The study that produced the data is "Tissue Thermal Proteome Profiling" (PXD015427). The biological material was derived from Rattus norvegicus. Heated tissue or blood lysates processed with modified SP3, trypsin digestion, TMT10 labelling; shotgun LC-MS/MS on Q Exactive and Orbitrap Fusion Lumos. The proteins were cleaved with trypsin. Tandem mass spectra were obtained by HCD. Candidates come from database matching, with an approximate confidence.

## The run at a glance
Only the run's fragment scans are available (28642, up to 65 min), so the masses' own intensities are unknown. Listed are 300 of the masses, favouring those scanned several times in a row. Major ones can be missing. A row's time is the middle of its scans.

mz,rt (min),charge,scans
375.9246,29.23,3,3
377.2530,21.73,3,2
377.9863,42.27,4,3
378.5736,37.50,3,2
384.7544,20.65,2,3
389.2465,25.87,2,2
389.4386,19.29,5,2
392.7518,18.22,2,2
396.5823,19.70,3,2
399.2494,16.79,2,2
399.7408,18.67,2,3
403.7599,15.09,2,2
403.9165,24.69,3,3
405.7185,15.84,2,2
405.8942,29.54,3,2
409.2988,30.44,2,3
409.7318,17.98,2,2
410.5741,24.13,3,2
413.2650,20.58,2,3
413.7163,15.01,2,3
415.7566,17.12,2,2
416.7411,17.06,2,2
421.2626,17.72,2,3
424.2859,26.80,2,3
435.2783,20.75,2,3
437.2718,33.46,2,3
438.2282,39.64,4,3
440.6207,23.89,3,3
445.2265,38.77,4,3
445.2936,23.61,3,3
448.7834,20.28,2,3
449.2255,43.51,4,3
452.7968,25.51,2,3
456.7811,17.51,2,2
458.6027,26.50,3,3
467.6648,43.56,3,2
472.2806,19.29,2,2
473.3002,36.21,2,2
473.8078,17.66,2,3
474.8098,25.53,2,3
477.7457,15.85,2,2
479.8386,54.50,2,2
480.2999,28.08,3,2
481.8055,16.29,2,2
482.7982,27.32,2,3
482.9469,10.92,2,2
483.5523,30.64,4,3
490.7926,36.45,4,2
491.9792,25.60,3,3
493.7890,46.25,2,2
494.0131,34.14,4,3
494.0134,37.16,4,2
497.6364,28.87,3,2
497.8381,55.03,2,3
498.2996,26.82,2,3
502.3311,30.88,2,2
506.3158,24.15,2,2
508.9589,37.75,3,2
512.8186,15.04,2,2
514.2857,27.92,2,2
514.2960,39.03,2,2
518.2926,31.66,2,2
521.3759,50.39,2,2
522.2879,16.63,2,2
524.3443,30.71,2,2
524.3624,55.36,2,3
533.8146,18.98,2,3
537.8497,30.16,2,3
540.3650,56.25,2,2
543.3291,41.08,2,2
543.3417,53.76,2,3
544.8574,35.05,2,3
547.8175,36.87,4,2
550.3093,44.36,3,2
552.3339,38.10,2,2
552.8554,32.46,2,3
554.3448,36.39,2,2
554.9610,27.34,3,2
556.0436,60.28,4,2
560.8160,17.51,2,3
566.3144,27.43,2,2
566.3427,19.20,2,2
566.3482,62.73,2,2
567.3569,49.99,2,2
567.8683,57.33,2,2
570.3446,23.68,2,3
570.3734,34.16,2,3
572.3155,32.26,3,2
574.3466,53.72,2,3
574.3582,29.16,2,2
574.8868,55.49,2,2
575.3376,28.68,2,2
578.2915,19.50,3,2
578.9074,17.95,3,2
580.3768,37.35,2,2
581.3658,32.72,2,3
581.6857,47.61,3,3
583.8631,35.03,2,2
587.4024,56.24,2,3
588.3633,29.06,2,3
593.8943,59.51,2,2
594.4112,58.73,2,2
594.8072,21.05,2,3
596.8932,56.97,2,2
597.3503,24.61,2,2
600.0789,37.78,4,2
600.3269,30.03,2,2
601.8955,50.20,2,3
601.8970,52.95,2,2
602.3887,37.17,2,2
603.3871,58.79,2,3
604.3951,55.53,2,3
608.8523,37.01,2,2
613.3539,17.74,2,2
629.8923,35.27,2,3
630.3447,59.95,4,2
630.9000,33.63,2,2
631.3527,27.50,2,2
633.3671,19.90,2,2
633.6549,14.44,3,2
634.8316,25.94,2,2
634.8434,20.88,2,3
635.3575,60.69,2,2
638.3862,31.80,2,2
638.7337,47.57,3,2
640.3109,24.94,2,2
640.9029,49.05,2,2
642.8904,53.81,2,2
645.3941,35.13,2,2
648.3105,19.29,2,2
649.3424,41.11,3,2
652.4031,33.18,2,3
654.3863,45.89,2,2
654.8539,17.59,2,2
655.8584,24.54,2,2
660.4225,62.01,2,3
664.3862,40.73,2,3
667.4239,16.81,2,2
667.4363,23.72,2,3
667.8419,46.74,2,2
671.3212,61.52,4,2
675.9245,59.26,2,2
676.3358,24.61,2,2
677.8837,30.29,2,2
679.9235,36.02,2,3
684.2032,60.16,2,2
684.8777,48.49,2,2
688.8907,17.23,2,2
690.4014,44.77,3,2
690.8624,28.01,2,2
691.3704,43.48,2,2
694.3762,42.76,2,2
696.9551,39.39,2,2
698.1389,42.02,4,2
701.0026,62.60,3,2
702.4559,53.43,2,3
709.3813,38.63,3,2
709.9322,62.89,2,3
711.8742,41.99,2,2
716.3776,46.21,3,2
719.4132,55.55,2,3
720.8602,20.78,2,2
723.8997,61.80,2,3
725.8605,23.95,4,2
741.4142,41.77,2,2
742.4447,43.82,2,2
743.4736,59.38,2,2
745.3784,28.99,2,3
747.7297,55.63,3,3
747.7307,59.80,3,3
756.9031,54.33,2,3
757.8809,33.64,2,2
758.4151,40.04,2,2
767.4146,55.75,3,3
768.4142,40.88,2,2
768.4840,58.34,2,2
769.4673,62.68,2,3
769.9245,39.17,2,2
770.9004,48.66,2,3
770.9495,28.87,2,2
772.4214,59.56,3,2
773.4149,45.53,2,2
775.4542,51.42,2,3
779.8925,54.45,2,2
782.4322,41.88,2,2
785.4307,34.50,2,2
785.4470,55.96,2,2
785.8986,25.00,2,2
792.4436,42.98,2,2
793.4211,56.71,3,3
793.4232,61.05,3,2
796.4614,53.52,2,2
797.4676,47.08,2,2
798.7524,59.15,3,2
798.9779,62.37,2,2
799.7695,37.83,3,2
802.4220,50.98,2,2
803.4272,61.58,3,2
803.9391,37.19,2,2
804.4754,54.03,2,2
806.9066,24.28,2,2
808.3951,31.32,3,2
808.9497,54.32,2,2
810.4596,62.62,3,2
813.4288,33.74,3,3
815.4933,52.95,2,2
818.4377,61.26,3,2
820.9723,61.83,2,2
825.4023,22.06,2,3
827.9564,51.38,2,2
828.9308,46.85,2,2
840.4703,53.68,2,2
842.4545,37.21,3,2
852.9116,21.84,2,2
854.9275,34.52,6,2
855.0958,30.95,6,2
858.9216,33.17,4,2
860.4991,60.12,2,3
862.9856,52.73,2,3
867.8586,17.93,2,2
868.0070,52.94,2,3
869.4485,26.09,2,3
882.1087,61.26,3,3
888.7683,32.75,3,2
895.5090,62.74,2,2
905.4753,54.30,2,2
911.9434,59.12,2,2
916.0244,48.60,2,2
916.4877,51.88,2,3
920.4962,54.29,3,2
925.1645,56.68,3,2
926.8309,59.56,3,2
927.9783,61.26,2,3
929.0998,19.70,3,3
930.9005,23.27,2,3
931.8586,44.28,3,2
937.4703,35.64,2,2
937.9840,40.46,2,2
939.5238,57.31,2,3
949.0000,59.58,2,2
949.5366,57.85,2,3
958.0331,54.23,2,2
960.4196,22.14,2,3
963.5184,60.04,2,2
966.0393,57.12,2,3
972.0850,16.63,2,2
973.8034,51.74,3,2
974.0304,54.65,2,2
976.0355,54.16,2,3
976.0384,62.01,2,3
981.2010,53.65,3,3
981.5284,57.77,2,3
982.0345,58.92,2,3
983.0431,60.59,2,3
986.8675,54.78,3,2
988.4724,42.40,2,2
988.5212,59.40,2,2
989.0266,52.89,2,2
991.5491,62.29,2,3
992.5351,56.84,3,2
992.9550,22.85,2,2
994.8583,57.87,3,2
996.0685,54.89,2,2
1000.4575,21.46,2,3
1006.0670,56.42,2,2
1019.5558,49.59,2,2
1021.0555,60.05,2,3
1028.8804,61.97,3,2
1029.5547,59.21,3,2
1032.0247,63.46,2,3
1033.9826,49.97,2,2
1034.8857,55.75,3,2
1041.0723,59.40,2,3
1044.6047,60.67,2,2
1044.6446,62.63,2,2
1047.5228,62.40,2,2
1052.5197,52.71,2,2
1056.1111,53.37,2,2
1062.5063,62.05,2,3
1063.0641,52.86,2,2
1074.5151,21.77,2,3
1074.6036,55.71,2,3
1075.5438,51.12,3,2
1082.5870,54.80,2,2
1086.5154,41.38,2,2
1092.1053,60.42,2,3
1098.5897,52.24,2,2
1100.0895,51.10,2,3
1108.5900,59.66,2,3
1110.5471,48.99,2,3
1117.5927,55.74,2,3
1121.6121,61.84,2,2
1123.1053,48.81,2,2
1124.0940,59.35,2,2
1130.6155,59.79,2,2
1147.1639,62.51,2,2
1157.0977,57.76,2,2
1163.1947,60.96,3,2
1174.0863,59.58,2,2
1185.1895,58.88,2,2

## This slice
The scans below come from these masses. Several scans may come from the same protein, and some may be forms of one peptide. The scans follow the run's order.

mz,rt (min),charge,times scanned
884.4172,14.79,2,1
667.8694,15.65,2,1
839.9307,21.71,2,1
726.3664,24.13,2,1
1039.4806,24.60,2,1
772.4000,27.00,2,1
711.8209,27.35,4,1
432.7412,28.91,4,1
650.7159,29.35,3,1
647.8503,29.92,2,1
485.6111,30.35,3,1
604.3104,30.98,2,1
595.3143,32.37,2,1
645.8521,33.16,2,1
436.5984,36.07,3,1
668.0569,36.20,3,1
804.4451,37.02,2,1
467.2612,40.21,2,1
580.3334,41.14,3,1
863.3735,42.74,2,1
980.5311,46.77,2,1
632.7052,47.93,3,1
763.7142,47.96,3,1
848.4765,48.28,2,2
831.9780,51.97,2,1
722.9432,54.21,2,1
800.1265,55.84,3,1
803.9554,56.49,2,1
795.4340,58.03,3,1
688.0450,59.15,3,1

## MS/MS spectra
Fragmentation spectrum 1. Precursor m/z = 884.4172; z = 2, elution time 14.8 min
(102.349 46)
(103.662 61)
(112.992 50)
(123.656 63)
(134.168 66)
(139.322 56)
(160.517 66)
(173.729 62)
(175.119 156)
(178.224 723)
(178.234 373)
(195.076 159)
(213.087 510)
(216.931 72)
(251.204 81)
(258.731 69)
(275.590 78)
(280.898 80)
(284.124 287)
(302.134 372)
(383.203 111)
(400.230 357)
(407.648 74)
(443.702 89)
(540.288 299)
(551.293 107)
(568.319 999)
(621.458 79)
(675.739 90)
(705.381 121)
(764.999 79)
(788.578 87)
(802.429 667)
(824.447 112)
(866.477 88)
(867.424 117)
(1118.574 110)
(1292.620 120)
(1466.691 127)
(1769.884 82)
Likeliest peptide: [Acetyl]-STASSSSSQTPHPAPQR
Reliability: 0.99
Peak labels: y1 (175.119); b2-H2O (213.087); b3-H2O (284.124); b3 (302.134); y3-NH3 (383.203); y3 (400.230); y5-NH3 (551.293); y5 (568.319); y6 (705.381); y7 (802.429); y10 (1118.574); y12 (1292.620); y14 (1466.691)

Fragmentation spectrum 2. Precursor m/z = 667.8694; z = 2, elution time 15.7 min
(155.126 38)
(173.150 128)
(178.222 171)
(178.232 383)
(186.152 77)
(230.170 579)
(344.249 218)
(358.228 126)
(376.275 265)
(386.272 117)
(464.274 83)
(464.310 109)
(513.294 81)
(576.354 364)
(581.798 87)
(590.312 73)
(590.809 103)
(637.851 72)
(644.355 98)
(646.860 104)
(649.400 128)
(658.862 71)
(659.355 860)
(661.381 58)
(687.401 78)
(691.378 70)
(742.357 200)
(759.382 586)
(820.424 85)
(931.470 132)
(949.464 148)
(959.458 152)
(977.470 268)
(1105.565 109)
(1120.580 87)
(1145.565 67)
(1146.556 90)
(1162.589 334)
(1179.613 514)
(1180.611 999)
Likeliest peptide: [TMT6plex]-REEDAEK[TMT6plex]
Reliability: 0.99
Peak labels: tag ion (230.170); y1 (376.275); b1 (386.272); y3 (576.354); b3 (644.355); parent-H2O²⁺ (658.862); parent-NH3²⁺ (659.355); y4 (691.378); b4-NH3 (742.357); b4 (759.382); y5 (820.424); a6 (931.470); y6 (949.464); b6 (959.458)

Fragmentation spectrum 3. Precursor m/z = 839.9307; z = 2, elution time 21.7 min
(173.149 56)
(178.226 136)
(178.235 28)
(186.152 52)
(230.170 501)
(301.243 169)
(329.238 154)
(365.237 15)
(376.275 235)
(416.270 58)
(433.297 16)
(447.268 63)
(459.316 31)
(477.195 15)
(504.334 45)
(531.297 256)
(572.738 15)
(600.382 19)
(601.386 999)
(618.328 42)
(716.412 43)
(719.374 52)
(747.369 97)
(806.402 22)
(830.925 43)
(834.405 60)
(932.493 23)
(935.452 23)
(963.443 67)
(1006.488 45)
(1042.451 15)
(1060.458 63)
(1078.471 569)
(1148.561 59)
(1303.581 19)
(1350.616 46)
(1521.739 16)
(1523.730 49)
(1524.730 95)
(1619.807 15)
Likeliest peptide: [TMT6plex]-VSDSESEDPQK[TMT6plex]
Reliability: 0.99
Peak labels: tag ion (230.170); a1 (301.243); b1 (329.238); y1 (376.275); b2 (416.270); y2 (504.334); b3 (531.297); y3 (601.386); b4 (618.328); y4 (716.412); a5 (719.374); b5 (747.369); a6 (806.402); parent-H2O²⁺ (830.925); b6 (834.405); y6 (932.493); a7 (935.452); b7 (963.443); b8-H2O (1060.458); b8 (1078.471); y8 (1148.561); b10 (1303.581); y10 (1350.616)

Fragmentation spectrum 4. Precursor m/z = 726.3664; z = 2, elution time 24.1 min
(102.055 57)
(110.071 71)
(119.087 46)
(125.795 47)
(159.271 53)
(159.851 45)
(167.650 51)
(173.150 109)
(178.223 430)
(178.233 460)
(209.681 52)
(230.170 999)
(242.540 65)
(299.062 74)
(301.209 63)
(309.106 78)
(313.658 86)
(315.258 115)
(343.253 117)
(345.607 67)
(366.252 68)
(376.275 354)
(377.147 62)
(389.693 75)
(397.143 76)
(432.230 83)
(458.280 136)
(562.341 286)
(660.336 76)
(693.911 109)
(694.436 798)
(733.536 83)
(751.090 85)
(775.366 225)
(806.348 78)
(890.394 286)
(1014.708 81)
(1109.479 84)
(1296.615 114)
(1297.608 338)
Likeliest peptide: [TMT6plex]-IDSDDDGEK[TMT6plex]
Reliability: 0.99
Peak labels: Imm-E (102.055); tag ion (230.170); a1 (315.258); b1 (343.253); y1 (376.275); b2 (458.280); y3 (562.341); b4 (660.336); b5 (775.366); b6 (890.394); y8 (1109.479)

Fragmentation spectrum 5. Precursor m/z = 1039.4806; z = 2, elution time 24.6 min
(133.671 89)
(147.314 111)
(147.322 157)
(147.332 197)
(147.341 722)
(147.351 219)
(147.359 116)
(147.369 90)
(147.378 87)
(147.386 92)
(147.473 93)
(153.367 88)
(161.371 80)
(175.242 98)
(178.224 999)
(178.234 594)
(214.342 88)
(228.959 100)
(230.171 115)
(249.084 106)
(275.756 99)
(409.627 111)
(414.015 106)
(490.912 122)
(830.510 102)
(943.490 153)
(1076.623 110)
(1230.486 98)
Likeliest peptide: unassigned

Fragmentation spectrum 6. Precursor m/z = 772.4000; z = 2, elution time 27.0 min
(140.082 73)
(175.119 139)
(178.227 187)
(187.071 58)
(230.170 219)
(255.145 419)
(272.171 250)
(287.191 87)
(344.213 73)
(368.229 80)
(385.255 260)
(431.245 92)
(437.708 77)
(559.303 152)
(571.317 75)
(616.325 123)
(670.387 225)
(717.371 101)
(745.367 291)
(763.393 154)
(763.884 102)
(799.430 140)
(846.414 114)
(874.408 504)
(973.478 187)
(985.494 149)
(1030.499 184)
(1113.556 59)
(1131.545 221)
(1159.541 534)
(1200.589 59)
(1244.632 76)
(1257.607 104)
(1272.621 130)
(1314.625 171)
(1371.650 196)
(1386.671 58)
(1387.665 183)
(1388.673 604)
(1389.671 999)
Likeliest peptide: [TMT6plex]-GGSQGEEVGELPR
Reliability: 0.99
Peak labels: y1 (175.119); internal-GE (187.071); tag ion (230.170); y2-NH3 (255.145); y2 (272.171); b1 (287.191); b2 (344.213); y3-NH3 (368.229); y3 (385.255); b3 (431.245); b4 (559.303); y5 (571.317); b5 (616.325); y6 (670.387); a6 (717.371); b6 (745.367); parent-H2O²⁺ (763.393); parent-NH3²⁺ (763.884); y7 (799.430); a7 (846.414); b7 (874.408); b8 (973.478); y9 (985.494); b9 (1030.499); y10 (1113.556); a10 (1131.545); b10 (1159.541); y11 (1200.589); a11 (1244.632); y12 (1257.607); b11 (1272.621)

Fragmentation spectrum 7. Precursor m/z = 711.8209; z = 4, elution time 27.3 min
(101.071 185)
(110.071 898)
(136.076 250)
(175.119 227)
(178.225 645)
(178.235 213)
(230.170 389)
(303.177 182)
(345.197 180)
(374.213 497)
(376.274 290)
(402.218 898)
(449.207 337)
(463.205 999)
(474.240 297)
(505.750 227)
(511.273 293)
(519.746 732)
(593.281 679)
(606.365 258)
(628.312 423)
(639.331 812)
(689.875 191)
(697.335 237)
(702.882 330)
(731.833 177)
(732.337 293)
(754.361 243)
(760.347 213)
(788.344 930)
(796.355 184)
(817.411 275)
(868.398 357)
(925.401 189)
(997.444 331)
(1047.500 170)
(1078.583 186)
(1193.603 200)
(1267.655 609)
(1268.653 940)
Likeliest peptide: [TMT6plex]-GDPEC[Carbamidomethyl]HLFYNEQQENDGAHAQR
Reliability: 0.99
Peak labels: Imm-Q (101.071); Imm-H (110.071); Imm-Y (136.076); y1 (175.119); tag ion (230.170); y2 (303.177); y3 (374.213); b2 (402.218); b6²⁺ (463.205); y4 (511.273); b7²⁺ (519.746); b8²⁺ (593.281); b4 (628.312); y6 (639.331); b10²⁺ (731.833); b10²⁺ iso1 (732.337); y7 (754.361); a5 (760.347); b5 (788.344); b11²⁺ (796.355); y8 (868.398); b6 (925.401); y9 (997.444)
Likely interfering peptide: [TMT6plex]-DETLETEK[TMT6plex] (2+), giving y1 (376.274); b2 (474.240); y3 (606.365); b5 (817.411); b7 (1047.500); y7 (1078.583)

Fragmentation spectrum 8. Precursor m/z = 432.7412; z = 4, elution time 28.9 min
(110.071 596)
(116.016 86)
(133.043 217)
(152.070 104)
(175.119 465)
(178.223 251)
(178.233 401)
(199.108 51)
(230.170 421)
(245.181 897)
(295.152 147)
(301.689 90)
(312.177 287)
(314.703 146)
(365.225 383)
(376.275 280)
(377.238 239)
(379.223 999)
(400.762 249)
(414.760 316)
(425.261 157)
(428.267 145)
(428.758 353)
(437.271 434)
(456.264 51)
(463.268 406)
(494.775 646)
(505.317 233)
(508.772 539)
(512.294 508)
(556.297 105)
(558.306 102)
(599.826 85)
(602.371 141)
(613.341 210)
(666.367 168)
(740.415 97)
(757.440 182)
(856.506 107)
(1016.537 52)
Likeliest peptide: [TMT6plex]-RLEEVC[Carbamidomethyl]VTSIHR
Reliability: 0.99
Peak labels: Imm-H (110.071); Imm-C(cam) (133.043); y1 (175.119); tag ion (230.170); y2-NH3 (295.152); y2 (312.177); b3²⁺ (314.703); b4²⁺ (379.223); y3 (425.261); b5²⁺ (428.758); b6²⁺ (508.772); y4 (512.294); b7²⁺ (558.306); b8-H2O²⁺ (599.826); y5 (613.341); b4-NH3 (740.415); b4 (757.440); b5 (856.506); b6 (1016.537)

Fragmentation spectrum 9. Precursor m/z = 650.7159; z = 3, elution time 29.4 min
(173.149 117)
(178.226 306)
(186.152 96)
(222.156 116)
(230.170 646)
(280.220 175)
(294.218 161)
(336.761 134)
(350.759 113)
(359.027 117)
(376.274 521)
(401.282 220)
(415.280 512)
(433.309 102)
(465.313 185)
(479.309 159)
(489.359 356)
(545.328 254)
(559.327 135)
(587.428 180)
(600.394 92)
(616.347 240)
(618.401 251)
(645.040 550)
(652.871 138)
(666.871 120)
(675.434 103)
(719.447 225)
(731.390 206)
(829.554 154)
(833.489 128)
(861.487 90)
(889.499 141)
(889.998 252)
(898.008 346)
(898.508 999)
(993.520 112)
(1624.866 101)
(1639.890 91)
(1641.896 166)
Likeliest peptide: [TMT6plex]-K[TMT6plex]LEQC[Carbamidomethyl]NTELK[TMT6plex]
Reliability: 0.99
Peak labels: tag ion (230.170); b1²⁺ (294.218); b2²⁺ (350.759); y1 (376.274); b3²⁺ (415.280); b4²⁺ (479.309); y2 (489.359); b5²⁺ (559.327); b1 (587.428); y3-H2O (600.394); b6²⁺ (616.347); y3 (618.401); parent-NH3³⁺ (645.040); b7²⁺ (666.871); y4 (719.447); b8²⁺ (731.390); b3 (829.554); y5 (833.489); y6 (993.520)

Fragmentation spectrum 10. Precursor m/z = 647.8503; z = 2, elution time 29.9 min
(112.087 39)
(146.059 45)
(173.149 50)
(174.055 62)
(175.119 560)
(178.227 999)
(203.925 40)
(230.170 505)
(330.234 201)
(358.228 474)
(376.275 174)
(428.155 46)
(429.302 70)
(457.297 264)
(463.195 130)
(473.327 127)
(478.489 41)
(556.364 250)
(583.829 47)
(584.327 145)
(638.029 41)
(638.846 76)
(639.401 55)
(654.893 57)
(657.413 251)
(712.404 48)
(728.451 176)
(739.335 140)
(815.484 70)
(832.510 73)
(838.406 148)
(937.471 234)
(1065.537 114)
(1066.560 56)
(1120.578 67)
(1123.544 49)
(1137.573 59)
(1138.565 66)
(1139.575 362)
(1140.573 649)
Likeliest peptide: [TMT6plex]-QVVTASW[Trp->Kynurenin]DR
Reliability: 0.90
Peak labels: Imm-R-NH3 (112.087); y1 (175.119); tag ion (230.170); a1 (330.234); b1 (358.228); a2 (429.302); b2 (457.297); y3-NH3 (463.195); b3 (556.364); parent-H2O²⁺ (638.846); b4-H2O (639.401); b4 (657.413); b5 (728.451); y6 (739.335); b6 (815.484); y7 (838.406); y8 (937.471); b8 (1120.578)

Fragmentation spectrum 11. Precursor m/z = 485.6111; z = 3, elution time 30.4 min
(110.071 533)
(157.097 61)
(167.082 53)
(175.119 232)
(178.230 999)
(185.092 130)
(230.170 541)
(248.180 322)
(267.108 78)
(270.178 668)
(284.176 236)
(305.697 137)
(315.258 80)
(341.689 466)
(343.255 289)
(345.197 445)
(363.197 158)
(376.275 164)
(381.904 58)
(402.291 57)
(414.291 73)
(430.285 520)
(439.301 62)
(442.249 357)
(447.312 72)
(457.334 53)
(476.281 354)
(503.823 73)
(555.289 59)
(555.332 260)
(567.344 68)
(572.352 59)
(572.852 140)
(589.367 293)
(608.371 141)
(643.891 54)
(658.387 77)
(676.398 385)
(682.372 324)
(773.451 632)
Likeliest peptide: [TMT6plex]-LSHDPSIISTR
Reliability: 0.99
Peak labels: Imm-H (110.071); internal-PS-CO (157.097); internal-PS-H2O (167.082); y1 (175.119); internal-PS (185.092); tag ion (230.170); b3²⁺ (284.176); a1 (315.258); b4²⁺ (341.689); b1 (343.255); y3 (363.197); a2 (402.291); b2 (430.285); y4 (476.281); b3 (567.344); y5 (589.367); y6-H2O (658.387); y6 (676.398); b4 (682.372); y7 (773.451)

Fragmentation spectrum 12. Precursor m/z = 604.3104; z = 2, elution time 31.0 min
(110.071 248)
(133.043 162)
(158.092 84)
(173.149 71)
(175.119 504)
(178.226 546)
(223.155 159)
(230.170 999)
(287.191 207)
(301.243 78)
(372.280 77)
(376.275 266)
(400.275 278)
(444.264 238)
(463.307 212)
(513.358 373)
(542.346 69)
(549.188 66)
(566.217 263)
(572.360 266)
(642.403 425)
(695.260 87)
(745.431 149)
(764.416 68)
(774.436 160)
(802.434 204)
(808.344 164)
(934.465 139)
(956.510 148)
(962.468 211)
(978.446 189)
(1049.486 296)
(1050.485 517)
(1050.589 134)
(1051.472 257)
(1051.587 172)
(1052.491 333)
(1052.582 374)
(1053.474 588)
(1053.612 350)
Likeliest peptide: [TMT6plex]-GLLEC[Carbamidomethyl]C[Carbamidomethyl]AR
Reliability: 0.99
Peak labels: Imm-C(cam) (133.043); y1-NH3 (158.092); y1 (175.119); tag ion (230.170); b1 (287.191); a2 (372.280); b2 (400.275); b3 (513.358); y4-NH3 (549.188); y4 (566.217); b4 (642.403); y5 (695.260); a5 (774.436); b5 (802.434); y6 (808.344); a6 (934.465); b6 (962.468)

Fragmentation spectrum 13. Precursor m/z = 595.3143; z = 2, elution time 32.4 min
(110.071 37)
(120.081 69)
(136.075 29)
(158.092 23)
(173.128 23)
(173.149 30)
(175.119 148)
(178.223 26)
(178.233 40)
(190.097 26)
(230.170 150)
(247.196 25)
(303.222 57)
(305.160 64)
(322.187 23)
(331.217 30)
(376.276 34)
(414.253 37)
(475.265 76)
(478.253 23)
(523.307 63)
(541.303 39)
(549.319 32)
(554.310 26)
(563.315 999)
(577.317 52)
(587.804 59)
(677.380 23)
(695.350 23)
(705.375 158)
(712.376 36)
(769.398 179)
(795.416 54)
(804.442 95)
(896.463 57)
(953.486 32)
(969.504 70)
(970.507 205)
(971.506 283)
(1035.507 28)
Likeliest peptide: [TMT6plex]-TM[Oxidation]YQVFR
Reliability: 0.99
Peak labels: Imm-F (120.081); Imm-Y (136.075); y1-NH3 (158.092); y1 (175.119); tag ion (230.170); a1 (303.222); y2-NH3 (305.160); y2 (322.187); b1 (331.217); b2-CH4SO (414.253); b2 (478.253); y4 (549.319); parent-CH4SO²⁺ (563.315); b3-CH4SO (577.317); y5-NH3 (695.350); b4-CH4SO (705.375); y5 (712.376); y6-CH4SO (795.416); b5-CH4SO (804.442)

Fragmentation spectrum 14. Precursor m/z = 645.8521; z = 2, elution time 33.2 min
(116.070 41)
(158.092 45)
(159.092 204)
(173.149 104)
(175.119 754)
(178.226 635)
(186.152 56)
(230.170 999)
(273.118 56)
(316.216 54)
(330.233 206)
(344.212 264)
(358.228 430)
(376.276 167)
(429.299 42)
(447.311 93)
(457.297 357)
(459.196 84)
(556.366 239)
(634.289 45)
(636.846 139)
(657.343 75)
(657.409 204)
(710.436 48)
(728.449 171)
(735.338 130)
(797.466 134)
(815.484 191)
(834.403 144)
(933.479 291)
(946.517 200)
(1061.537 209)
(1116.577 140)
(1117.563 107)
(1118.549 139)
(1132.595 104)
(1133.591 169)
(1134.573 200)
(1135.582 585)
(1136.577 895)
Relative to scan 10, this peptide measures about 4.00 Da lighter. Shared peaks include scan 10's b1, b2, b3, b4, b5, b6 and y1. Shifted by that mass: scan 10's b8 to 1116.577, y6 to 735.338, y7 to 834.403, y8 to 933.479.
Likeliest peptide: [TMT6plex]-QVVTASWDR
Reliability: 0.99
Peak labels: y1-NH3 (158.092); Imm-W (159.092); y1 (175.119); tag ion (230.170); y2-NH3 (273.118); a1 (330.233); b1 (358.228); a2 (429.299); b2 (457.297); y3-NH3 (459.196); b3 (556.366); y5 (634.289); parent-H2O²⁺ (636.846); b4 (657.409); b5-H2O (710.436); b5 (728.449); y6 (735.338); b6-H2O (797.466); b6 (815.484); y7 (834.403); y8 (933.479); b8 (1116.577)

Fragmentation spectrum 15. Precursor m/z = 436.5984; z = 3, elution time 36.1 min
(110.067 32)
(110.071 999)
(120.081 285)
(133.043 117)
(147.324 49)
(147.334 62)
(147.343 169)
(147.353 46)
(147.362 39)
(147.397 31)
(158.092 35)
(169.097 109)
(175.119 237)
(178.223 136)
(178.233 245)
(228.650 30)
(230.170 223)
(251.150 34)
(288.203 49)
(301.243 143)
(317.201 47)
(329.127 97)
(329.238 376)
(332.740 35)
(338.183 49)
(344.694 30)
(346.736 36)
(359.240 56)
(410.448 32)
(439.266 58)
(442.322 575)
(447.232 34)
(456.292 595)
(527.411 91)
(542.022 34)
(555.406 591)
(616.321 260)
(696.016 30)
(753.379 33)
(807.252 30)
Likeliest peptide: [TMT6plex]-VILHC[Carbamidomethyl]PALR
Reliability: 0.99
Peak labels: Imm-H (110.071); Imm-C(cam) (133.043); y1-NH3 (158.092); internal-PA (169.097); y1 (175.119); y4²⁺ (228.650); tag ion (230.170); internal-LH (251.150); y2 (288.203); a1 (301.243); internal-C[Carbamidomethyl]PA (329.127); b1 (329.238); b4²⁺ (346.736); y3 (359.240); y4-NH3 (439.266); b2 (442.322); y4 (456.292); a3 (527.411); b3 (555.406); y5 (616.321); y6 (753.379)

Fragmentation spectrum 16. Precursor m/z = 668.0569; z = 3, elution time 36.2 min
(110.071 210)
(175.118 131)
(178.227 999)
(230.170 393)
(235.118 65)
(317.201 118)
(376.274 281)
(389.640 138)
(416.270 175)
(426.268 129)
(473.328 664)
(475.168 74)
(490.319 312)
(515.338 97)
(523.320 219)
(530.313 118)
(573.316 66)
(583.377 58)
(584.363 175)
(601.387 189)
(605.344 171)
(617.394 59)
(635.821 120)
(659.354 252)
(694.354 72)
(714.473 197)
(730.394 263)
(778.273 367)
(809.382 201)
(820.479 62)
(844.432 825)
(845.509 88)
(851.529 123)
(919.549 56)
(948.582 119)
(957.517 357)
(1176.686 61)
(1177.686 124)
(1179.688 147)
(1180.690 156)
Likeliest peptide: [TMT6plex]-SNVEANLPPHIQPK[TMT6plex]
Reliability: 0.98
Peak labels: Imm-H (110.071); tag ion (230.170); internal-PH (235.118); b1 (317.201); y1 (376.274); y5²⁺ (426.268); y2 (473.328); y7²⁺ (523.320); b3 (530.313); internal-PPHIQ (573.316); y3-H2O (583.377); y3-NH3 (584.363); y3 (601.387); b4 (659.354); y4 (714.473); b5 (730.394); b6 (844.432); y5 (851.529); y6 (948.582); b7 (957.517)

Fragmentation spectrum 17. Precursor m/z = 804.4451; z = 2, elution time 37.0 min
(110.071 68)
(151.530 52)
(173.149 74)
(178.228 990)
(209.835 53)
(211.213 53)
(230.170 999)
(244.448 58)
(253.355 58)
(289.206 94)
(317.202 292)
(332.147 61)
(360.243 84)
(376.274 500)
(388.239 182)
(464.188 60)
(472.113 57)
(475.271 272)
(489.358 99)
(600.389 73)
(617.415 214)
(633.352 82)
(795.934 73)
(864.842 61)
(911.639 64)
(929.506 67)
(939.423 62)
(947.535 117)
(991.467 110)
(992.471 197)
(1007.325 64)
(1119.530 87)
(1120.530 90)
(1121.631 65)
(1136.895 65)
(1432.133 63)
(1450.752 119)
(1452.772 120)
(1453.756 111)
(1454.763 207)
Likeliest peptide: [TMT6plex]-SASWGSADQLK[TMT6plex]
Reliability: 0.99
Peak labels: tag ion (230.170); a1 (289.206); b1 (317.202); a2 (360.243); y1 (376.274); b2 (388.239); b3 (475.271); y2 (489.358); y3-NH3 (600.389); y3 (617.415); parent-NH3²⁺ (795.934); y7 (947.535); b8 (991.467); b9 (1119.530); b9 iso1 (1120.530)

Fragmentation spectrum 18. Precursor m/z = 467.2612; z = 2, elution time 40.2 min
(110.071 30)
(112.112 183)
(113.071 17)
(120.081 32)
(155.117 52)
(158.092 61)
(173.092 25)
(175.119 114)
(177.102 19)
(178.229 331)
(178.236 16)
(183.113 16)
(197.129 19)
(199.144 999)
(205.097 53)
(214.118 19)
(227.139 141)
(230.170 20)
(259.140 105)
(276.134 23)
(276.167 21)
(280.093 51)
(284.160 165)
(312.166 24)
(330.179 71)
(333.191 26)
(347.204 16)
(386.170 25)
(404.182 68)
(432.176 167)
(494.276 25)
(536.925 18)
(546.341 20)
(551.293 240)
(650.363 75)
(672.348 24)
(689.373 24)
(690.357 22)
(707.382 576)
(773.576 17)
Likeliest peptide: not identified

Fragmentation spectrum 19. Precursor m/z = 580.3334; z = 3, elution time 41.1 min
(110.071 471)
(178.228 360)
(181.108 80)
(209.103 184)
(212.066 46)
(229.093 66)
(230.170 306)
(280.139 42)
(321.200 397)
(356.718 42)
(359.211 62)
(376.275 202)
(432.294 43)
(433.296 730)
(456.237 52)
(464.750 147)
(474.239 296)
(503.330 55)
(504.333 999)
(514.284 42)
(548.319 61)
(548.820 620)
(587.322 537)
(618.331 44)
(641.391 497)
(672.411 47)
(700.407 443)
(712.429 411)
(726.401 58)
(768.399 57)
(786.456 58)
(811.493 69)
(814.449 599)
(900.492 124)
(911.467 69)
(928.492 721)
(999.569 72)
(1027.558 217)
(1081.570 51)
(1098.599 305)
Likeliest peptide: [TMT6plex]-EDLLNNVAHAGK[TMT6plex]
Reliability: 0.99
Peak labels: Imm-H (110.071); internal-AH-CO (181.108); internal-AH (209.103); internal-NN (229.093); tag ion (230.170); internal-AHA (280.139); y4²⁺ (321.200); y5²⁺ (356.718); b1 (359.211); y1 (376.275); y2 (433.296); b2 (474.239); y3 (504.333); b3 (587.322); b9²⁺ (618.331); y4 (641.391); a4 (672.411); b4 (700.407); y5 (712.429); a5 (786.456); y6 (811.493); b5 (814.449); a6 (900.492); b6-NH3 (911.467); b6 (928.492); a7 (999.569); b7 (1027.558); b8-NH3 (1081.570); b8 (1098.599)

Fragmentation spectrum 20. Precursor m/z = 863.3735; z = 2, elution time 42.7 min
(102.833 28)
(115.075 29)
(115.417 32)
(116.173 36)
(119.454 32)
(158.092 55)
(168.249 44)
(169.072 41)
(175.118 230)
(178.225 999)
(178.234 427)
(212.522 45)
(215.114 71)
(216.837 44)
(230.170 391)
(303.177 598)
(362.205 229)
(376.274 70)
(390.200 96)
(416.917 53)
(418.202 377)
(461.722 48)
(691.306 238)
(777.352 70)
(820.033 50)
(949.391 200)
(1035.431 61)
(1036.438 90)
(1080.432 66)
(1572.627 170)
Likeliest peptide: [TMT6plex]-C[Carbamidomethyl]WDEEMLDDAGR
Reliability: 0.99
Peak labels: y1-NH3 (158.092); y1 (175.118); y2-NH3 (215.114); tag ion (230.170); y3 (303.177); a1 (362.205); b1 (390.200); y4 (418.202); b3 (691.306); y7 (777.352); b5 (949.391); y9 (1035.431); b6 (1080.432)

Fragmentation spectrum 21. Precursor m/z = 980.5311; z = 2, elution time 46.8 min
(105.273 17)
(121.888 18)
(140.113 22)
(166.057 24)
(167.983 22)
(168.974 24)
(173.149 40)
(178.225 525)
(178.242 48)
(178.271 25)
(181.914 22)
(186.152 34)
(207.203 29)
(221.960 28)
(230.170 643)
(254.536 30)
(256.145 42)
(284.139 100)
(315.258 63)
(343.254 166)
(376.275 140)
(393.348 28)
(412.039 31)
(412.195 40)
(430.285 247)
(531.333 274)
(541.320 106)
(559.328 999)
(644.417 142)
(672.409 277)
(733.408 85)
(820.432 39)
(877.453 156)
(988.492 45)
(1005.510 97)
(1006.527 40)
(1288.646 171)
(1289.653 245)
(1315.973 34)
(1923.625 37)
Likeliest peptide: [TMT6plex]-LSEIPWQGSGGNEK[TMT6plex]
Reliability: 0.99
Peak labels: tag ion (230.170); internal-PW-CO (256.145); internal-PW (284.139); a1 (315.258); b1 (343.254); y1 (376.275); internal-PWQ (412.195); b2 (430.285); a3 (531.333); b3-H2O (541.320); b3 (559.328); a4 (644.417); b4 (672.409); y5 (733.408); y6 (820.432); y7 (877.453); y8-NH3 (988.492); y8 (1005.510); y10 (1288.646); y10 iso1 (1289.653)

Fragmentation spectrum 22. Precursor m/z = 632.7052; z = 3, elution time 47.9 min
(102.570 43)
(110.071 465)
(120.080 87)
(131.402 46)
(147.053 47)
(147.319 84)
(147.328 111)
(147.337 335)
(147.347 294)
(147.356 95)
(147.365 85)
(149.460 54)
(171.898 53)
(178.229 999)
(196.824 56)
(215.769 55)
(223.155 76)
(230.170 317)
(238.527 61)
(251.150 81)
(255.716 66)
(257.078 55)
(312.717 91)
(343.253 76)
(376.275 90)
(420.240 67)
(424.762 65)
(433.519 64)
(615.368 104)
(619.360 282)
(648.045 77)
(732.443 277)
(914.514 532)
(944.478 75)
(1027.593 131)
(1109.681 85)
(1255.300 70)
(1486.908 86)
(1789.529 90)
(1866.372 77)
Likeliest peptide: [TMT6plex]-LGSQLADLHLENK[TMT6plex]
Reliability: 0.99
Peak labels: Imm-H (110.071); tag ion (230.170); b1 (343.253); y1 (376.275); b4 (615.368); y3 (619.360); y4 (732.443); b7 (914.514); b8 (1027.593)

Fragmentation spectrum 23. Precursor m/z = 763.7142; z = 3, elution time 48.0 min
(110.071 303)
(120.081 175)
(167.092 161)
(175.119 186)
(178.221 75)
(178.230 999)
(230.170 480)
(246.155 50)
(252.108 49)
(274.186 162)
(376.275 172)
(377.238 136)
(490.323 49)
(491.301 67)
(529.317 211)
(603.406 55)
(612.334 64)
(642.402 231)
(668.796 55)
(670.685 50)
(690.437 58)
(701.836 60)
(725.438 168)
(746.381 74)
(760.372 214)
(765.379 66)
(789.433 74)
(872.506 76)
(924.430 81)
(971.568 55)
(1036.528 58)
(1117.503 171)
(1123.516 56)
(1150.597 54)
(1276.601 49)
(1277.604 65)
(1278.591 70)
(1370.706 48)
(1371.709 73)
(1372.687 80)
Likeliest peptide: [TMT6plex]-EAVLM[Oxidation]FVHNQDWEAAQR
Reliability: 0.90
Peak labels: Imm-H (110.071); Imm-F (120.081); y1 (175.119); tag ion (230.170); b3 (529.317); b4 (642.402); b5-CH4SO (725.438); y6 (760.372); b11²⁺ (765.379); b5 (789.433); b6-CH4SO (872.506); y9 (1117.503)

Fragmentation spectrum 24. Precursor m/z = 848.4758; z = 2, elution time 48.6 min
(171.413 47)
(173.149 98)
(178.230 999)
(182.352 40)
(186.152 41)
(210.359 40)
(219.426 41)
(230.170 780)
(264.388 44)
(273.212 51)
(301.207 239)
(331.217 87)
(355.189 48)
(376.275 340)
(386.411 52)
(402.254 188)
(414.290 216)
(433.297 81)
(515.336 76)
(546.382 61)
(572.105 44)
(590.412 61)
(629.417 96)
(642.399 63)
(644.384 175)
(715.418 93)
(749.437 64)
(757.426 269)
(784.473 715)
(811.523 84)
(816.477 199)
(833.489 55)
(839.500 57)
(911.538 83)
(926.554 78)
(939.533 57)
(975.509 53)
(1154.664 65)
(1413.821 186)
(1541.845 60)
Likeliest peptide: [TMT6plex]-AILDDM[Oxidation]VM[Oxidation]LGK[TMT6plex]
Reliability: 0.99
Peak labels: tag ion (230.170); a1 (273.212); b1 (301.207); y1 (376.275); b2 (414.290); y2 (433.297); y3 (546.382); y4-CH4SO (629.417); b4 (642.399); b5 (757.426); parent-CH4SO²⁺ (816.477); y6 (939.533)

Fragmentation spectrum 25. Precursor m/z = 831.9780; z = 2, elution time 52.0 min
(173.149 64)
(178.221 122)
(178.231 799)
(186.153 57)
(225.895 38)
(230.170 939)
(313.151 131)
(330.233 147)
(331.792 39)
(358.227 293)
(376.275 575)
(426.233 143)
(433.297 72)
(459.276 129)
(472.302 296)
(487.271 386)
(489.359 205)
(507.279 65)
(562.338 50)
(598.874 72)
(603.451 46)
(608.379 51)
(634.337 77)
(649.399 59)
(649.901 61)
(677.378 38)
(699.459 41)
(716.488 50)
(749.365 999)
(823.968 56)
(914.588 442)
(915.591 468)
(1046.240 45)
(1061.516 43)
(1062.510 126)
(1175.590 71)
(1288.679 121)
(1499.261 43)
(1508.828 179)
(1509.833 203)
Likeliest peptide: [TMT6plex]-QEFDPTNLIK[TMT6plex]
Reliability: 0.99
Peak labels: tag ion (230.170); internal-PTN (313.151); a1 (330.233); b1 (358.227); y1 (376.275); internal-PTNL (426.233); a2 (459.276); b2 (487.271); y2 (489.359); b3 (634.337); y4-NH3 (699.459); y4 (716.488); b4 (749.365); y6 (914.588); y6 iso1 (915.591); b7 (1061.516); y9-NH3 (1288.679)

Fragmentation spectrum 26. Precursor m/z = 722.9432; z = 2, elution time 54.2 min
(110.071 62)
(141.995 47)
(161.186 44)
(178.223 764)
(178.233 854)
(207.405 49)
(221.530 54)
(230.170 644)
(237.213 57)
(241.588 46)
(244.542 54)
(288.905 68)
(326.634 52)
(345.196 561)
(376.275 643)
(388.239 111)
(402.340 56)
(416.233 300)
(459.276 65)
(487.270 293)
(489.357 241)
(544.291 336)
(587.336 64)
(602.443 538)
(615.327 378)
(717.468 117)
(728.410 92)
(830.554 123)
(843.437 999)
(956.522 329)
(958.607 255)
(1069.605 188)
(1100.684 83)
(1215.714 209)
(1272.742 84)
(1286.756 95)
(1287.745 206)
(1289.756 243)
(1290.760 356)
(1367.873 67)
Likeliest peptide: [TMT6plex]-N[Deamidated]AAGALDLLK[TMT6plex]
Reliability: 0.99
Peak labels: tag ion (230.170); b1 (345.196); y1 (376.275); a2 (388.239); b2 (416.233); a3 (459.276); b3 (487.270); y2 (489.357); b4 (544.291); a5 (587.336); y3 (602.443); b5 (615.327); y4 (717.468); b6 (728.410); y5 (830.554); b7 (843.437); b8 (956.522); y7 (958.607); b9 (1069.605); y9 (1100.684)

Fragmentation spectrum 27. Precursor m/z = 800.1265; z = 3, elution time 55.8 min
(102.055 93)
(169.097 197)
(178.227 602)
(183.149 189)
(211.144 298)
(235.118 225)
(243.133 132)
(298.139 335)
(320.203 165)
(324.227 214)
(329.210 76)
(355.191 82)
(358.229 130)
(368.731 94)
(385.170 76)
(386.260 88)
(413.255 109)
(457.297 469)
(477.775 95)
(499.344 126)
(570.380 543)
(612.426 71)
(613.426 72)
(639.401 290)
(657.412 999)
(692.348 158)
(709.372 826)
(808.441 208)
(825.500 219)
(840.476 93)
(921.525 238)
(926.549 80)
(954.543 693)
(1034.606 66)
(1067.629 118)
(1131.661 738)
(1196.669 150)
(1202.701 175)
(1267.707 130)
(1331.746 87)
Likeliest peptide: [TMT6plex]-GAVISPAELEAPILVPHTAQR
Reliability: 0.99
Peak labels: Imm-E (102.055); internal-PA (169.097); internal-PI-CO (183.149); internal-PI (211.144); internal-PH (235.118); internal-EL (243.133); internal-PAE (298.139); internal-PIL (324.227); y6²⁺ (355.191); b2 (358.229); internal-SPAE (385.170); b3 (457.297); b4 (570.380); b5-H2O (639.401); b5 (657.412); y6-NH3 (692.348); y6 (709.372); y7 (808.441); b7 (825.500); y8 (921.525); a8 (926.549); b8 (954.543); y9 (1034.606); b9 (1067.629); y10 (1131.661); b10 (1196.669); y11 (1202.701); b11 (1267.707); y12 (1331.746)

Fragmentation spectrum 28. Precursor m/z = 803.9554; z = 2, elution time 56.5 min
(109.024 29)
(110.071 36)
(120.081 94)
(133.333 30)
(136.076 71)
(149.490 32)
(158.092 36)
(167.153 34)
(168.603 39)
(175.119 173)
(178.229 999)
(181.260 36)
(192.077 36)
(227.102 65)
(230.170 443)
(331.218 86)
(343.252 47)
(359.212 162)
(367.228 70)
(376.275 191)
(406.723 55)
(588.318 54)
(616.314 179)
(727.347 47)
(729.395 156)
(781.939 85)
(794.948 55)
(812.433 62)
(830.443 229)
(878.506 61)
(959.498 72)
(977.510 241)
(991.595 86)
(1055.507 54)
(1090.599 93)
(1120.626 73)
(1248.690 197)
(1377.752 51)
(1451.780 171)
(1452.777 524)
Likeliest peptide: [TMT6plex]-EQELTFLLQTR
Reliability: 0.99
Peak labels: Imm-F (120.081); y1-NH3 (158.092); y1 (175.119); tag ion (230.170); a1 (331.218); b1 (359.212); a3 (588.318); b3 (616.314); b4 (729.395); parent-H2O²⁺ (794.948); b5-H2O (812.433); b5 (830.443); y7 (878.506); b6-H2O (959.498); b6 (977.510); y8 (991.595); b7 (1090.599); y9 (1120.626); y10 (1248.690)

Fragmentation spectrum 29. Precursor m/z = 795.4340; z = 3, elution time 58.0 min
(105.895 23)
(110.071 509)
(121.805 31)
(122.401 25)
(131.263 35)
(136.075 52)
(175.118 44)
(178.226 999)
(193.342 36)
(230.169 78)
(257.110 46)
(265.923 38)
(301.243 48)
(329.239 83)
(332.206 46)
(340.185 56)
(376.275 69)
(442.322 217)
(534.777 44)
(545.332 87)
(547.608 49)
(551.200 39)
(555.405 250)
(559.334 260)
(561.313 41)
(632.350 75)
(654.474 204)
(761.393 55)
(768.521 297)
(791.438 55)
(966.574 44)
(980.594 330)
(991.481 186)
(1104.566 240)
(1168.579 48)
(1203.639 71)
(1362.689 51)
Likeliest peptide: [TMT6plex]-VILVNPDHVLTEEAGVFM[Oxidation]R
Reliability: 0.99
Peak labels: Imm-H (110.071); y1 (175.118); tag ion (230.169); a1 (301.243); b1 (329.239); b2 (442.322); b3 (555.405); b8²⁺ (559.334); y5-CH4SO (561.313); y6-CH4SO (632.350); b4 (654.474); y7-CH4SO (761.393); b5 (768.521); b7 (980.594); y9-CH4SO (991.481); y10-CH4SO (1104.566); y10 (1168.579); y11-CH4SO (1203.639)

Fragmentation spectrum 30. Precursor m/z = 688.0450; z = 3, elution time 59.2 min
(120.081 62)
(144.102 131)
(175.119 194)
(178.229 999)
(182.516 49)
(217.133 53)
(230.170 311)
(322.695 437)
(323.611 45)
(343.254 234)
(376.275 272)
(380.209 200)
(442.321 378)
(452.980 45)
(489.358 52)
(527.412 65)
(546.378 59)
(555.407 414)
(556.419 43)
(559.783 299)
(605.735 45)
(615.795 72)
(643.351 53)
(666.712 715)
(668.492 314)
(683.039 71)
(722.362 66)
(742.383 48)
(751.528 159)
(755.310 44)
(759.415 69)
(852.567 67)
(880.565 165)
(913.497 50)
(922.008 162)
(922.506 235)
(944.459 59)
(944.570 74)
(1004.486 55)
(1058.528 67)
Likeliest peptide: [TMT6plex]-LVILM[Oxidation]EPFDDALRER
Reliability: 0.99
Peak labels: Imm-F (120.081); y1 (175.119); tag ion (230.170); y5²⁺ (322.695); b1 (343.254); y6²⁺ (380.209); b2 (442.321); a3 (527.412); b3 (555.407); y9²⁺ (559.783); y10-NH3²⁺ (615.795); parent-CH4SO³⁺ (666.712); b4 (668.492); y6-NH3 (742.383); b5-CH4SO (751.528); y6 (759.415); b6-CH4SO (880.565); b6 (944.570); y8-NH3 (1004.486)

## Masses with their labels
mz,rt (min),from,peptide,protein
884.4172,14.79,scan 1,[Acetyl]-STASSSSSQTPHPAPQR,Glcci1
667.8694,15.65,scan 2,[TMT6plex]-REEDAEK[TMT6plex],U2af1
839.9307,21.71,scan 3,[TMT6plex]-VSDSESEDPQK[TMT6plex],Iws1
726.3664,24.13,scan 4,[TMT6plex]-IDSDDDGEK[TMT6plex],Iws1
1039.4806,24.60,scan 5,unassigned,-
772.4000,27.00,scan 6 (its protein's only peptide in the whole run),[TMT6plex]-GGSQGEEVGELPR,Cnp (rests on one peptide)
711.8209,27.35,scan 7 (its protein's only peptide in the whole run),[TMT6plex]-GDPEC[Carbamidomethyl]HLFYNEQQENDGAHAQR,Igfbp2 (rests on one peptide)
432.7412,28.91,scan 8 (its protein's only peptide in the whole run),[TMT6plex]-RLEEVC[Carbamidomethyl]VTSIHR,S1-like RNA binding domain-containing protein (A0A0G2KBA6) (rests on one peptide)
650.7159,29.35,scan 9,[TMT6plex]-K[TMT6plex]LEQC[Carbamidomethyl]NTELK[TMT6plex],Smc3
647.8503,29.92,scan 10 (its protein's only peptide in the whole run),[TMT6plex]-QVVTASW[Trp->Kynurenin]DR,Wdr37 (rests on one peptide)
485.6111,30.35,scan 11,[TMT6plex]-LSHDPSIISTR,C2cd6
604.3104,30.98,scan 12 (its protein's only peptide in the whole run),[TMT6plex]-GLLEC[Carbamidomethyl]C[Carbamidomethyl]AR,Plp1 (rests on one peptide)
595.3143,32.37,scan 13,[TMT6plex]-TM[Oxidation]YQVFR,Acsl6
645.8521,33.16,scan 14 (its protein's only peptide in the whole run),[TMT6plex]-QVVTASWDR,Wdr37 (rests on one peptide)
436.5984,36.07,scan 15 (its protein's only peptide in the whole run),[TMT6plex]-VILHC[Carbamidomethyl]PALR,Dalrd3 (rests on one peptide)
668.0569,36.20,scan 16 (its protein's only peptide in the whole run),[TMT6plex]-SNVEANLPPHIQPK[TMT6plex],Mettl21a (rests on one peptide)
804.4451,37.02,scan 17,[TMT6plex]-SASWGSADQLK[TMT6plex],Glcci1
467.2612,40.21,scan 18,unassigned,-
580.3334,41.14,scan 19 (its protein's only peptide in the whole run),[TMT6plex]-EDLLNNVAHAGK[TMT6plex],Abat (rests on one peptide)
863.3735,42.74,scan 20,[TMT6plex]-C[Carbamidomethyl]WDEEMLDDAGR,Aox3
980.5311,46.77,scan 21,[TMT6plex]-LSEIPWQGSGGNEK[TMT6plex],Ift172
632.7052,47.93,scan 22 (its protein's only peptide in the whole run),[TMT6plex]-LGSQLADLHLENK[TMT6plex],Fn3krp (rests on one peptide)
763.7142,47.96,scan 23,[TMT6plex]-EAVLM[Oxidation]FVHNQDWEAAQR,Ift172
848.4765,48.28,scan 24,[TMT6plex]-AILDDM[Oxidation]VM[Oxidation]LGK[TMT6plex],Acsl6
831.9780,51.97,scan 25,[TMT6plex]-QEFDPTNLIK[TMT6plex],Aox3
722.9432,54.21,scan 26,[TMT6plex]-N[Deamidated]AAGALDLLK[TMT6plex],Tcea1
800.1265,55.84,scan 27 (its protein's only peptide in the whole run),[TMT6plex]-GAVISPAELEAPILVPHTAQR,Vps52 (rests on one peptide)
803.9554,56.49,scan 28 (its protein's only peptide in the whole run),[TMT6plex]-EQELTFLLQTR,Sycp1 (rests on one peptide)
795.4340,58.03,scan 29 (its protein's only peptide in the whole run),[TMT6plex]-VILVNPDHVLTEEAGVFM[Oxidation]R,Cfap161 (rests on one peptide)
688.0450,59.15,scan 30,[TMT6plex]-LVILM[Oxidation]EPFDDALRER,Acsl6

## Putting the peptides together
- Scans 1 and 17: 2 peptides of Glucocorticoid-induced transcript 1 protein (Glcci1, A0A0G2JU60). These scans cover residues 2-18 and 208-218 of its 534 residues.
- Scans 3 and 4: 2 peptides of Protein IWS1 homolog (Iws1, Q3SWT4). These scans cover residues 247-257 and 319-327 of its 764 residues.
- Scans 13, 24 and 30: 3 peptides of Long-chain-fatty-acid--CoA ligase 6 (Acsl6, P33124). These scans cover residues 91-97, 223-237 and 633-643 of its 697 residues.
- Scans 20 and 25: 2 peptides of Aldehyde oxidase 3 (Aox3, Q5QE80). These scans cover residues 483-494 and 961-970 of its 1334 residues.
- Scans 21 and 23: 2 peptides of Intraflagellar transport protein 172 homolog (Ift172, Q9JKU3). These scans cover residues 387-400 and 1173-1189 of its 1749 residues.